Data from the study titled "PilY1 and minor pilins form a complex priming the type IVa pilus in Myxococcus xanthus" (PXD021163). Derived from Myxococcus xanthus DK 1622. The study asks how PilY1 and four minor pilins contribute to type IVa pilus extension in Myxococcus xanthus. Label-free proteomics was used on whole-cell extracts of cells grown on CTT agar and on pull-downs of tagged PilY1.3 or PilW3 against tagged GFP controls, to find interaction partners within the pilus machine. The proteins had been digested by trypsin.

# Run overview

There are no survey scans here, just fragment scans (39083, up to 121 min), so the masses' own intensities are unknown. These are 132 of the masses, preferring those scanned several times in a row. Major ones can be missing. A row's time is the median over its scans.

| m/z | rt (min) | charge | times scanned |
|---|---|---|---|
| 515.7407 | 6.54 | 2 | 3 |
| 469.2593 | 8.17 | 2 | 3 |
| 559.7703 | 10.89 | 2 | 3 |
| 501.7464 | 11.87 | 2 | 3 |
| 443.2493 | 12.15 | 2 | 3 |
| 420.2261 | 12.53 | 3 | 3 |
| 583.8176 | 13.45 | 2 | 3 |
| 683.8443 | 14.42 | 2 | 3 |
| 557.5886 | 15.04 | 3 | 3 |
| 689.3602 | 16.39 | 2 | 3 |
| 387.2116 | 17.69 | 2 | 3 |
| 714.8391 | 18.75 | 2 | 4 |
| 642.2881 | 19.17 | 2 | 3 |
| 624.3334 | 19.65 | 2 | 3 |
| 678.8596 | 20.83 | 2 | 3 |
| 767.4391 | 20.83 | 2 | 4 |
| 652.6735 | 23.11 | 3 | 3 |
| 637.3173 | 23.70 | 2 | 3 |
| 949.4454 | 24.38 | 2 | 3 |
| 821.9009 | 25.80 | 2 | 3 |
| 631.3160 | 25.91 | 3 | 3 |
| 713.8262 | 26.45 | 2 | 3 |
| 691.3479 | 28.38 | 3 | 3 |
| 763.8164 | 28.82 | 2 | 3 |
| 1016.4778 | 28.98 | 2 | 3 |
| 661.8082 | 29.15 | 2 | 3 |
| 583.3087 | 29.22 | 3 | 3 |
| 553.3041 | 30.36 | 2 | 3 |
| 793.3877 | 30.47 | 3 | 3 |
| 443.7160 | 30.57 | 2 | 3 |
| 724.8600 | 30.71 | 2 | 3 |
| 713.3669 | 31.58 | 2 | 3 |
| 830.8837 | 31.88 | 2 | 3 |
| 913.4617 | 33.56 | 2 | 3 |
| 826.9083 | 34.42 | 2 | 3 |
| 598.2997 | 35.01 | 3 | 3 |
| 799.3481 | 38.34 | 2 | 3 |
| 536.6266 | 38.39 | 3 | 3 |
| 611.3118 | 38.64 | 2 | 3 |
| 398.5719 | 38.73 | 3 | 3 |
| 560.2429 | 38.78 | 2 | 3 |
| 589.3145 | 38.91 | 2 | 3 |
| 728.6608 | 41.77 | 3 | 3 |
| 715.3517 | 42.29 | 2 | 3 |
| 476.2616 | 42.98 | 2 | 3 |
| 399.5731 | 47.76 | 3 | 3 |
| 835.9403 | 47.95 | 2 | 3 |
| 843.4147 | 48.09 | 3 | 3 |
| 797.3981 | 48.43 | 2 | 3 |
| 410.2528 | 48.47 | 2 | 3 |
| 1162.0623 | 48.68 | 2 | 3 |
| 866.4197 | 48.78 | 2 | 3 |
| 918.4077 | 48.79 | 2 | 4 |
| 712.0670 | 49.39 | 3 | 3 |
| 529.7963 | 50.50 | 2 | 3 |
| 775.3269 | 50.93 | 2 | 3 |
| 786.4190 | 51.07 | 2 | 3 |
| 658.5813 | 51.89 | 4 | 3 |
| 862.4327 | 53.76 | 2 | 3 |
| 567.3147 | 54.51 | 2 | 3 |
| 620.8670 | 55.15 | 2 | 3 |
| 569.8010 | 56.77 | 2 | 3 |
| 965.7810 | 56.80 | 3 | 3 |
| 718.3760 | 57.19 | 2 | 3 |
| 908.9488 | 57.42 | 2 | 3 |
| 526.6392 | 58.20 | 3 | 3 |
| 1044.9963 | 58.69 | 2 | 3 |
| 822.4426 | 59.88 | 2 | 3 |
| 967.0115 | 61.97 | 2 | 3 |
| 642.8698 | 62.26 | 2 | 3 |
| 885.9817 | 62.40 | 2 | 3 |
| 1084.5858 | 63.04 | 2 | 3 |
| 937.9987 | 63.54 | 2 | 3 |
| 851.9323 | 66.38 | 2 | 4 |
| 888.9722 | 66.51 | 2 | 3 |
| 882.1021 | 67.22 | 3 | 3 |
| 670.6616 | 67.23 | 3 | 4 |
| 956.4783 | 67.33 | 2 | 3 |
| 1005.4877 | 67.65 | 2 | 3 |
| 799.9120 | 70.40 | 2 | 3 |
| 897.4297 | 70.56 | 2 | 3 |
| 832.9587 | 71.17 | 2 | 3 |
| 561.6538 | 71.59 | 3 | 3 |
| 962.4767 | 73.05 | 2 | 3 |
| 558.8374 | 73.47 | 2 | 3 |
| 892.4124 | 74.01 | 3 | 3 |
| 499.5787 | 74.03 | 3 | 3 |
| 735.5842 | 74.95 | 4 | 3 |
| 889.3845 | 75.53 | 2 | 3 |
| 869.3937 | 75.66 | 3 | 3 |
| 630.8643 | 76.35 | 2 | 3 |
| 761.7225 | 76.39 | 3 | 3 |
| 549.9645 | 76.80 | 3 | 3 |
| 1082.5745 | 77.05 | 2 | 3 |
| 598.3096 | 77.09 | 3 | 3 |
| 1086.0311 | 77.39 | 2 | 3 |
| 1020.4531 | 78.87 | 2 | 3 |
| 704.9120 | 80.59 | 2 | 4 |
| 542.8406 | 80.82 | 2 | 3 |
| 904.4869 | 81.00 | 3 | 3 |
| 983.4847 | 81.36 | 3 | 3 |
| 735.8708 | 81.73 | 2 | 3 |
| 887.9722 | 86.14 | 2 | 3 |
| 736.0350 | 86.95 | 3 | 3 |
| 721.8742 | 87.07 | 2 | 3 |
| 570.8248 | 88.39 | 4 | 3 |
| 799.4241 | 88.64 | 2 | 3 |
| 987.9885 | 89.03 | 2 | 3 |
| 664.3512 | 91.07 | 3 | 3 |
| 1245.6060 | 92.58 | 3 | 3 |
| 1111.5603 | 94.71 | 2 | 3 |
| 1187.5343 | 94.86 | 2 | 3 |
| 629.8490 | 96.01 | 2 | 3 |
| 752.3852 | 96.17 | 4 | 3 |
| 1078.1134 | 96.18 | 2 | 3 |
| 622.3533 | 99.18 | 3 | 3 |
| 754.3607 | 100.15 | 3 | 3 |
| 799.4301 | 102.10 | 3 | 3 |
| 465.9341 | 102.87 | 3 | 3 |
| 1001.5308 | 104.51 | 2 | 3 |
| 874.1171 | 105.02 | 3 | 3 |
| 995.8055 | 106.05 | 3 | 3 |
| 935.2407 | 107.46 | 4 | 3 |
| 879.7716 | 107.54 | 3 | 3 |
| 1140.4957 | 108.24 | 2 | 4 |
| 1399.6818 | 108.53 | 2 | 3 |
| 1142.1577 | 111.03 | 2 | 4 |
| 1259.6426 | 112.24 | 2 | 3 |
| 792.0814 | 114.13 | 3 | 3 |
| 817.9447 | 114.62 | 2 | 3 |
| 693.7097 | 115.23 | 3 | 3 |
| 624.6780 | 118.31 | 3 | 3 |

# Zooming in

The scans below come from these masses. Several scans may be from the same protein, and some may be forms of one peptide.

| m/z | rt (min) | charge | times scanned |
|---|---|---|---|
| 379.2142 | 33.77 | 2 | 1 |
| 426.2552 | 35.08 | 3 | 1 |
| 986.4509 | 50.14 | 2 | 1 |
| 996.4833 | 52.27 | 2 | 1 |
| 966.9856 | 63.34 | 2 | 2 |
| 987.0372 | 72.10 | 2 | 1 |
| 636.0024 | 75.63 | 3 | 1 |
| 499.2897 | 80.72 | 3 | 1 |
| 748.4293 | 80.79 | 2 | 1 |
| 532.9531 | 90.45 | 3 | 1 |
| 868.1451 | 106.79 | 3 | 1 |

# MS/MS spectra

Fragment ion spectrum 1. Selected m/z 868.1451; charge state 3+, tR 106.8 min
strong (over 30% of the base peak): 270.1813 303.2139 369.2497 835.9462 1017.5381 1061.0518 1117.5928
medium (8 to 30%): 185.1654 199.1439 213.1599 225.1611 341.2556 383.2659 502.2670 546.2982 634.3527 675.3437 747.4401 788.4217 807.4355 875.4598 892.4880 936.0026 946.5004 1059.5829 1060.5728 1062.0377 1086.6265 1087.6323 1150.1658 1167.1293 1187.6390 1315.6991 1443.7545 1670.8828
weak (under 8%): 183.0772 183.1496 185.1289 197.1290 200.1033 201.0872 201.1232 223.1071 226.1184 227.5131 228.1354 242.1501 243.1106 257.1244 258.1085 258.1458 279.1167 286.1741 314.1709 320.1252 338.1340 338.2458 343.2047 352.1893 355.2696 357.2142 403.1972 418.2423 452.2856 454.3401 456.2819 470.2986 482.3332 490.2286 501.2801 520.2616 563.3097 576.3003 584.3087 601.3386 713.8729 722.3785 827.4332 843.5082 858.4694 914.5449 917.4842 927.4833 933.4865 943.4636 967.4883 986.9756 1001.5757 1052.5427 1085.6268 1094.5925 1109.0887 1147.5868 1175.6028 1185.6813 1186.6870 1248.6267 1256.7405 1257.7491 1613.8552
Ranking:
  GLVVISYSLGGLQQQLASLEQDKR (prob. 99%)
Ions assigned:
185.13 LA internal
185.17 LV-CO internal
199.14 VV internal
201.12 IS internal
213.16 LV internal
228.14 LGG internal
242.15 LQ internal
257.12 QQ internal
258.11 EQ internal
258.15 SLG internal
270.18 b3
303.21 y2
320.13 SYS-H2O internal
338.13 SYS internal
341.26 a4
369.25 b4
418.24 y3
454.34 a5
482.33 b5
546.30 y4
675.34 y5
713.87 y12-NH3++
722.38 y12++
788.42 y6
807.44 y14++
827.43 y15-NH3++
835.95 y15++
875.46 y7
892.49 y16++
927.48 y17-NH3++
936.00 y17++
946.50 y8
1017.54 y18++
1052.54 y19-NH3++
1059.58 y9
1061.05 y19++
1109.09 y20-NH3++
1117.59 y20++
1167.13 y21++
1187.64 y10
1315.70 y11
1443.75 y12
1613.86 y14
1670.88 y15

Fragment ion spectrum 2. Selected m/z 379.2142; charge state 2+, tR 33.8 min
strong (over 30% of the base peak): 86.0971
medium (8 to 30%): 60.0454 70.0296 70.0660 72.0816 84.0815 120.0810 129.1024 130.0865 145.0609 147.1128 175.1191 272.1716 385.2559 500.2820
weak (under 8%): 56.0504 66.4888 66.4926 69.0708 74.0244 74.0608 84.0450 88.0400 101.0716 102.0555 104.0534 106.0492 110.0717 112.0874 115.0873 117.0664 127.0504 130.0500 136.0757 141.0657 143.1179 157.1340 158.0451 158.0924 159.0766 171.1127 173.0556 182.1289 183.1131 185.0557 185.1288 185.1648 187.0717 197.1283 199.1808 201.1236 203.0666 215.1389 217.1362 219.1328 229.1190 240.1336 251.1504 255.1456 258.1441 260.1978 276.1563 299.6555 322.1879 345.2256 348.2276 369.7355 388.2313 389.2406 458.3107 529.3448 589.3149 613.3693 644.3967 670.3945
Ranking:
  SGLDIPR (prob. 99%)
Ions assigned:
60.05 a1
70.07 Imm-P
86.10 Imm-L/I
88.04 Imm-D
112.09 Imm-R-NH3
117.07 a2
127.05 b2-H2O
143.12 GL-CO internal
145.06 b2
158.09 y1-NH3
171.11 GL internal
175.12 y1
201.12 LD-CO internal
229.12 LD internal
240.13 b3-H2O
255.15 y2-NH3
258.14 b3
272.17 y2
385.26 y3
500.28 y4
613.37 y5
670.39 y6

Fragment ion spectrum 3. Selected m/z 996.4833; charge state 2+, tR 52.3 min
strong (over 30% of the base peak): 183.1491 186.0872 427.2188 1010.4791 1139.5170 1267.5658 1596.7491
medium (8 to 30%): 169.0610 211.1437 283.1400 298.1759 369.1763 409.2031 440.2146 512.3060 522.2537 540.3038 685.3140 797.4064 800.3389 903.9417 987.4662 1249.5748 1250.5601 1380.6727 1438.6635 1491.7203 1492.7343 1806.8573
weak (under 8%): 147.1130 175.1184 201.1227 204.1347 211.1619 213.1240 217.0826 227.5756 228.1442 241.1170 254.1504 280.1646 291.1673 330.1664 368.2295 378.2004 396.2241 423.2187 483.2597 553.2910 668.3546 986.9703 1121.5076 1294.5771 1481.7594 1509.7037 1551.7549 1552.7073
Ranking:
  GQPISEIQEPIDYGSSSGK (prob. 99%)
Ions assigned:
147.11 y1
169.06 b2-NH3
183.15 PI-CO internal
186.09 b2
201.12 IS internal
204.13 y2
211.14 PI internal
217.08 SE internal
280.16 PIS-H2O internal
283.14 b3
291.17 y3
298.18 PIS internal
330.17 ISE internal
368.23 a4
378.20 y4
396.22 b4
427.22 PISE internal
483.26 b5
522.25 y6
540.30 PISEI internal
685.31 y7
800.34 y8
903.94 y17++
987.47 prec-H2O++
1010.48 y10
1121.51 y11-H2O
1139.52 y11
1249.57 y12-H2O
1250.56 y12-NH3
1267.57 y12
1380.67 y13
1491.72 y14-H2O
1492.73 y14-H2O isotope
1509.70 y14
1596.75 y15
1806.86 y17

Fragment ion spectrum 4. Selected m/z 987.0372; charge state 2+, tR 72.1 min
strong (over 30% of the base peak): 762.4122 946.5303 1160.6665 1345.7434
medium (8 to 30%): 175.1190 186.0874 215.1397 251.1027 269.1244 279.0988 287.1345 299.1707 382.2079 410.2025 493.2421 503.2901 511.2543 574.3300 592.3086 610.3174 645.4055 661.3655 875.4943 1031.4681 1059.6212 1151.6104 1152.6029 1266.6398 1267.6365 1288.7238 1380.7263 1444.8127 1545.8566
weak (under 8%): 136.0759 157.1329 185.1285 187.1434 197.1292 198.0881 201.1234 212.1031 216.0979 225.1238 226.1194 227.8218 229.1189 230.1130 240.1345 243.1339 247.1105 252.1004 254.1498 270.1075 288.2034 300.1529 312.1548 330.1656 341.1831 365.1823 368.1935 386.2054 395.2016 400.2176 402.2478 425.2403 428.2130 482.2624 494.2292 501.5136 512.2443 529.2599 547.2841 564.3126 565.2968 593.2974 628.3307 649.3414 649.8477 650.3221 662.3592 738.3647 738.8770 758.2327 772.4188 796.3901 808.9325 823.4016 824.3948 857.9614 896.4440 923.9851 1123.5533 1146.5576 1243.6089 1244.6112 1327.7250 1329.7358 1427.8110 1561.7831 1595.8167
Ranking:
  ELGQTVGQTIALTSATNLR (prob. 99%)
Ions assigned:
157.13 IA-CO internal
175.12 y1
185.13 IA internal
186.09 GQ internal
198.09 TN-H2O internal
201.12 TV internal
212.10 QT-H2O internal
215.14 a2
216.10 TN internal
225.12 b2-H2O
230.11 QT internal
243.13 b2
269.12 GQT-H2O internal
287.13 GQT internal
288.20 y2
299.17 LGQ internal
300.15 b3
386.21 GQTV internal
400.22 a4
402.25 y3
410.20 b4-H2O
428.21 b4
503.29 y4
511.25 b5-H2O
529.26 b5
574.33 y5
610.32 b6-H2O
628.33 b6
661.37 y6
762.41 y7
796.39 b8-NH3
875.49 y8
896.44 b9-H2O
946.53 y9
1059.62 y10
1160.67 y11
1288.72 y12
1327.73 y13-H2O
1345.74 y13
1444.81 y14
1545.86 y15

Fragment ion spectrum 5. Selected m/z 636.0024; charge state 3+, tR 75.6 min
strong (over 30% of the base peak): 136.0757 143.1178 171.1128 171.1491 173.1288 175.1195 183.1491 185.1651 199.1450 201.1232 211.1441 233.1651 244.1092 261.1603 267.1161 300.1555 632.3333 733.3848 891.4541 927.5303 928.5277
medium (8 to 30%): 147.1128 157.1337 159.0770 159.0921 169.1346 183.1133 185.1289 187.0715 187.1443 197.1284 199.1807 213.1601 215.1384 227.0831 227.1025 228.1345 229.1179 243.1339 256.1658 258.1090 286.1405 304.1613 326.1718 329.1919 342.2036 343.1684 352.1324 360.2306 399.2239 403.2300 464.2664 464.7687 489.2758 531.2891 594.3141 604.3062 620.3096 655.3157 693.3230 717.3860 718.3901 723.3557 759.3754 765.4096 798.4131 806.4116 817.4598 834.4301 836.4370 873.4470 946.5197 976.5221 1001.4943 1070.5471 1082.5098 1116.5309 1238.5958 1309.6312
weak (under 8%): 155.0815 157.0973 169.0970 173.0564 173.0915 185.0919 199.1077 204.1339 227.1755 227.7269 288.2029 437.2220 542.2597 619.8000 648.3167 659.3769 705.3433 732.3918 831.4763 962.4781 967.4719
Ranking:
  VVGLEVAGVDMLEGHAGPR (prob. 99%)
Ions assigned:
171.15 a2
175.12 y1
199.15 b2
256.17 b3
329.19 y3
594.31 y6
619.80 y12++
655.32 y13++
705.34 y7-H2O
723.36 y7
836.44 y8
967.47 y9
1070.55 b11
1082.51 y10
1238.60 y12
1309.63 y13
Apparently also in the isolation window: FIVLEGLDGAGTTTQVER (3+), giving b2 261.16, y2 304.16, b3 360.23, y3 403.23, y4 531.29, y5 632.33, b6 659.38, y6 733.38, y7 834.43, y8 891.45

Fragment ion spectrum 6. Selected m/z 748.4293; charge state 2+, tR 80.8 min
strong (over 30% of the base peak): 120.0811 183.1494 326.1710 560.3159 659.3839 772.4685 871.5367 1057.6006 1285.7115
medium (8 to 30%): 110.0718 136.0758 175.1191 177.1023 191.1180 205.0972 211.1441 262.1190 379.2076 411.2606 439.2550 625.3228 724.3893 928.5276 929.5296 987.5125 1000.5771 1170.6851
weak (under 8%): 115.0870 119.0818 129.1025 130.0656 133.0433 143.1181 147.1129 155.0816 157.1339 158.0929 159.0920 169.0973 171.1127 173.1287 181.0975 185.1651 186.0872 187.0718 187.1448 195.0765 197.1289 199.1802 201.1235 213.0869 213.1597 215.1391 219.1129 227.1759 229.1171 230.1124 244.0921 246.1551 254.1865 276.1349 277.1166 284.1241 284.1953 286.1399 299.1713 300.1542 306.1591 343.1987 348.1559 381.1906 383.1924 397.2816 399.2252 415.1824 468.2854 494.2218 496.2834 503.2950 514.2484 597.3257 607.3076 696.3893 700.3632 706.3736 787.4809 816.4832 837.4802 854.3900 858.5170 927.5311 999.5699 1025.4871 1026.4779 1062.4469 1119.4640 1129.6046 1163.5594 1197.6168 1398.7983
Ranking:
  PLDLGEVIVGGTVAR (prob. 90%)
  LDPLGIEVLRQSR (prob. 5%)
Another sequence also explains some of the peaks.
Ions assigned (best match):
143.12 LG-CO internal
158.09 y1-NH3
171.11 LG internal
173.13 TV-CO internal
175.12 y1
183.15 a2
185.17 VI-CO internal
187.07 GE internal
201.12 TV internal
211.14 b2
213.16 VI internal
229.12 LD internal
246.16 y2
286.14 DLG internal
300.15 LGE internal
326.17 b3
399.23 LDLG internal
411.26 a4
415.18 DLGE internal
439.26 b4
503.30 y5
560.32 y6
597.33 a6
607.31 b6-H2O
625.32 b6
659.38 y7
696.39 a7
706.37 b7-H2O
724.39 b7
772.47 y8
837.48 b8
871.54 y9
1000.58 y10
1057.60 y11
1170.69 y12
1285.71 y13
1398.80 y14

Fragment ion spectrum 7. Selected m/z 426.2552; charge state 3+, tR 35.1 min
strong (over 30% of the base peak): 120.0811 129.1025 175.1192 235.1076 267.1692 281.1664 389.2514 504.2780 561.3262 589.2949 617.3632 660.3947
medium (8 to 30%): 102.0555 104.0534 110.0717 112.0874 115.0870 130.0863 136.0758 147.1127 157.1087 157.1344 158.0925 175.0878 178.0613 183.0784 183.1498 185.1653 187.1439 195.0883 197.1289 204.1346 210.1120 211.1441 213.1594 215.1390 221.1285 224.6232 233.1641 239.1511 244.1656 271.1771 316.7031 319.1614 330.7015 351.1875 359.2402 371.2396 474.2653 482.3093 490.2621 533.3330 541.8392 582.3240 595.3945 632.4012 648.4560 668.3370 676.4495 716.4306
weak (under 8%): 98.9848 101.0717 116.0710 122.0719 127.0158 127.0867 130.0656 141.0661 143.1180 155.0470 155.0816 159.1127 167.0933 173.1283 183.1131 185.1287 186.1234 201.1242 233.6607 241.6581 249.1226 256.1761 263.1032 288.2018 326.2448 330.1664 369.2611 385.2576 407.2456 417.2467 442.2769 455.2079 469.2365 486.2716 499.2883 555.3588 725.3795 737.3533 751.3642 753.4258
Ranking:
  GHRPLVLDTLR (prob. 99%)
Ions assigned:
110.07 Imm-H
112.09 Imm-R-NH3
157.11 y1-H2O
158.09 y1-NH3
167.09 a2
175.12 y1
186.12 y3-H2O++
195.09 b2
224.62 b4++
271.18 y2-NH3
281.17 b5++
288.20 y2
326.24 LVL internal
330.17 LDT internal
330.70 b6++
351.19 b3
371.24 y3-H2O
389.25 y3
407.25 y10+++
486.27 y4-H2O
504.28 y4
533.33 a5
541.84 y9++
561.33 b5
617.36 y5
632.40 a6
660.39 b6
716.43 y6

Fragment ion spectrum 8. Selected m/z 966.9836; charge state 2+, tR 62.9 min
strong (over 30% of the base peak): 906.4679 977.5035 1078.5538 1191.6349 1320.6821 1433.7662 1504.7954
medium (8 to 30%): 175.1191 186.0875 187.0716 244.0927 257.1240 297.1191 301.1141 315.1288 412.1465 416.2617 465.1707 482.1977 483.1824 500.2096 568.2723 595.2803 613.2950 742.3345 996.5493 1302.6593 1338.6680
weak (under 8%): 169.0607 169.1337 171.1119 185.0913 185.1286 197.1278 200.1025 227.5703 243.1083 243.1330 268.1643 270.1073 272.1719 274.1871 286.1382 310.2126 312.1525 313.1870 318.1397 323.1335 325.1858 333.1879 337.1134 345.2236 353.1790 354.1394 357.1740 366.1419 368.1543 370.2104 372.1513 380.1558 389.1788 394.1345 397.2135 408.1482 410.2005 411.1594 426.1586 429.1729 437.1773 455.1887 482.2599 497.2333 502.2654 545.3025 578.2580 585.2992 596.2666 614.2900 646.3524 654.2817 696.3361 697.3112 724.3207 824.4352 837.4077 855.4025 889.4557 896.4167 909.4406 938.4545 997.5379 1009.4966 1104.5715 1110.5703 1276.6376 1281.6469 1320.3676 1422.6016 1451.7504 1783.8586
Ranking:
  GGEGQAIELTAPYTEAAVR (prob. 99%)
Ions assigned:
169.06 GE-H2O internal
171.11 AV internal
175.12 y1
185.13 AI internal
186.09 GQ internal
187.07 GE internal
200.10 QA internal
243.13 IE internal
244.09 b3
257.12 GQA internal
274.19 y2
297.12 EGQ-H2O internal
301.11 b4
313.19 QAI internal
315.13 EGQ internal
345.22 y3
370.21 GQAI internal
372.15 GEGQ internal
411.16 b5-H2O
412.15 b5-NH3
416.26 y4
429.17 b5
482.20 b6-H2O
483.18 b6-NH3
500.21 b6
545.30 y5
585.30 a7
595.28 b7-H2O
596.27 b7-NH3
613.30 b7
646.35 y6
724.32 b8-H2O
742.33 b8
837.41 b9-H2O
906.47 y8
938.45 b10-H2O
977.50 y9
1009.50 b11-H2O
1078.55 y10
1191.63 y11
1302.66 y12-H2O
1320.68 y12
1433.77 y13
1504.80 y14
Apparently also in the isolation window: SPTPVLGGNNPPENLIGTR (2+), giving b2 185.09, b3 286.14, y3 333.19, b5 482.26, y9 996.55, y12 1281.65, y13 1338.67, y14 1451.75

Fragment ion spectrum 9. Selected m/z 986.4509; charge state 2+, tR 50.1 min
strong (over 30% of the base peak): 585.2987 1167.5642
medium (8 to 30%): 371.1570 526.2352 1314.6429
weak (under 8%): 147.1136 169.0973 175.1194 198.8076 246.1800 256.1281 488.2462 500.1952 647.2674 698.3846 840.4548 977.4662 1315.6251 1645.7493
Ranking:
  SAPASDEFPDDAALPPSER (prob. 99%)
Ions assigned:
169.10 AP internal
175.12 y1
256.13 b3
371.16 PASD internal
488.25 y4
500.20 PASDE internal
585.30 y5
647.27 PASDEF internal
698.38 y6
840.45 y8
1167.56 y11
1314.64 y12
1645.75 y15

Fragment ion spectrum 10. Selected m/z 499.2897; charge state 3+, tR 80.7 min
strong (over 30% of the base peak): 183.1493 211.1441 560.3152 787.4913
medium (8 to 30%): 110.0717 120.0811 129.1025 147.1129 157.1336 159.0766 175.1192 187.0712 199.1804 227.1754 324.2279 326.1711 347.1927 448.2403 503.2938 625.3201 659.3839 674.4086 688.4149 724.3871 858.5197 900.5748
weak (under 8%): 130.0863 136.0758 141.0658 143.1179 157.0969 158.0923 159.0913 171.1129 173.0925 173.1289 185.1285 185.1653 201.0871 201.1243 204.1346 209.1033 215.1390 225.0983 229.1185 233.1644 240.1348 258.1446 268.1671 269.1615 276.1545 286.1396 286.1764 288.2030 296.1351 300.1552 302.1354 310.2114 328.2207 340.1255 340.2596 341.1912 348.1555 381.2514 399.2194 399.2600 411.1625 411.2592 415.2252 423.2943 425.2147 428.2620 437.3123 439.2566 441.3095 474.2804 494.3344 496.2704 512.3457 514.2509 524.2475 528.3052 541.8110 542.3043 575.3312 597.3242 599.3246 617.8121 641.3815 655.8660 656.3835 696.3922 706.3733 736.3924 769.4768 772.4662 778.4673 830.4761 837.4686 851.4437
The same neutral mass as scan 6, at another charge and at about the same time. Shared peaks include scan 6's b6, b7, b8, y1, y5, y6, y7 and y8.
Ranking:
  PLDLGEVIVGGTVAR (prob. 90%)
Ions assigned:
158.09 y1-NH3
175.12 y1
183.15 a2
211.14 b2
240.13 GTV-H2O internal
258.14 GTV internal
286.14 DLG internal
300.16 LGE internal
326.17 b3
411.26 a4
428.26 y4-H2O
439.26 b4
503.29 y5
542.30 y6-H2O
560.32 y6
597.32 a6
625.32 b6
659.38 y7
696.39 a7
706.37 b7-H2O
724.39 b7
772.47 y8
837.47 b8

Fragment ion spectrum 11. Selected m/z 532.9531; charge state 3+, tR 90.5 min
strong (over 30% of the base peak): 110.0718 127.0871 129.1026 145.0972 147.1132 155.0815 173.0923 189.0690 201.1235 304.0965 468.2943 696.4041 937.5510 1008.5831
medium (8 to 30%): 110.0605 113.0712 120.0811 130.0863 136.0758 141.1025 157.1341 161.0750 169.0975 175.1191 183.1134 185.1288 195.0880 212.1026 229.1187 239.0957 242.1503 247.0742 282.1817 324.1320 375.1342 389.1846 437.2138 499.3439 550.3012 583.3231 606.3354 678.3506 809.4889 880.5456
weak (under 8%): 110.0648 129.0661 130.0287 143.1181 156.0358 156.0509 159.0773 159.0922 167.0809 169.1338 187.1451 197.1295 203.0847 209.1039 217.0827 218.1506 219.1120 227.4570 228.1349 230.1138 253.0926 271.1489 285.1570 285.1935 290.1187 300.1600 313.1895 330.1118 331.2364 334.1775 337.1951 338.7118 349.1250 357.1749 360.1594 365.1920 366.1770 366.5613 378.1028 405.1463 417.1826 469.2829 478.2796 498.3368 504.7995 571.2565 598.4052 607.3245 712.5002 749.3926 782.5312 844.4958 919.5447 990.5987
Ranking:
  ATGMDIAGAIIDHALK (prob. 99%)
Ions assigned:
110.07 Imm-H
129.07 AG internal
129.10 y1-H2O
130.09 y1-NH3
145.10 a2
147.11 y1
155.08 b2-H2O
157.13 IA-CO internal
159.08 TG internal
161.08 GM-CO internal
173.09 b2
185.13 IA internal
189.07 GM internal
201.12 DI-CO internal
209.10 HA internal
212.10 b3-H2O
229.12 DI internal
230.11 b3
242.15 IAG internal
247.07 MD internal
253.09 DH internal
290.12 TGM internal
304.10 GMD internal
313.19 IAGA internal
324.13 DHA internal
331.24 y3
357.17 DIAG internal
360.16 MDI internal
366.18 IDH internal
405.15 TGMD internal
417.18 GMDI internal
437.21 IDHA internal
468.29 y4
469.28 y9++
504.80 y10++
571.26 b6-H2O
583.32 y5
696.40 y6
809.49 y7
919.54 y9-H2O
937.55 y9
1008.58 y10

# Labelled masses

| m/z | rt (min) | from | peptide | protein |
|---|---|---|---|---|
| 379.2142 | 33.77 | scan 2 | SGLDIPR | rimK |
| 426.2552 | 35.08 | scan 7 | GHRPLVLDTLR | rimK |
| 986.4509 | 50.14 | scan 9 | SAPASDEFPDDAALPPSER | HAMP domain protein (Q1D3P3) |
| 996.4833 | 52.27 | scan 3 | GQPISEIQEPIDYGSSSGK | HAMP domain protein (Q1D3P3) |
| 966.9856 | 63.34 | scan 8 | GGEGQAIELTAPYTEAAVR | rimK |
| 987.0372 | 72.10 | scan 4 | ELGQTVGQTIALTSATNLR | HAMP domain protein (Q1D3P3) |
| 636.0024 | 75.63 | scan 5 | VVGLEVAGVDMLEGHAGPR | rimK |
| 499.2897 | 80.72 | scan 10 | PLDLGEVIVGGTVAR | - |
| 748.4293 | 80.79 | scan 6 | PLDLGEVIVGGTVAR | - |
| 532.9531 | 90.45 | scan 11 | ATGMDIAGAIIDHALK | rimK |
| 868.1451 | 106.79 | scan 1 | GLVVISYSLGGLQQQLASLEQDKR | HAMP domain protein (Q1D3P3) |

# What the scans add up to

- Scans 1, 3, 4 and 9: 4 peptides of HAMP domain protein (MXAN_4562, Q1D3P3). These scans cover residues 10-28, 127-145 and 209-251 of its 591 residues.
- Scans 2, 5, 7, 8 and 11: 5 peptides of Ribosomal protein S6 modification protein (rimK, Q1DFE7). These scans cover residues 59-69, 143-149, 250-268, 272-290 and 306-321 of its 329 residues.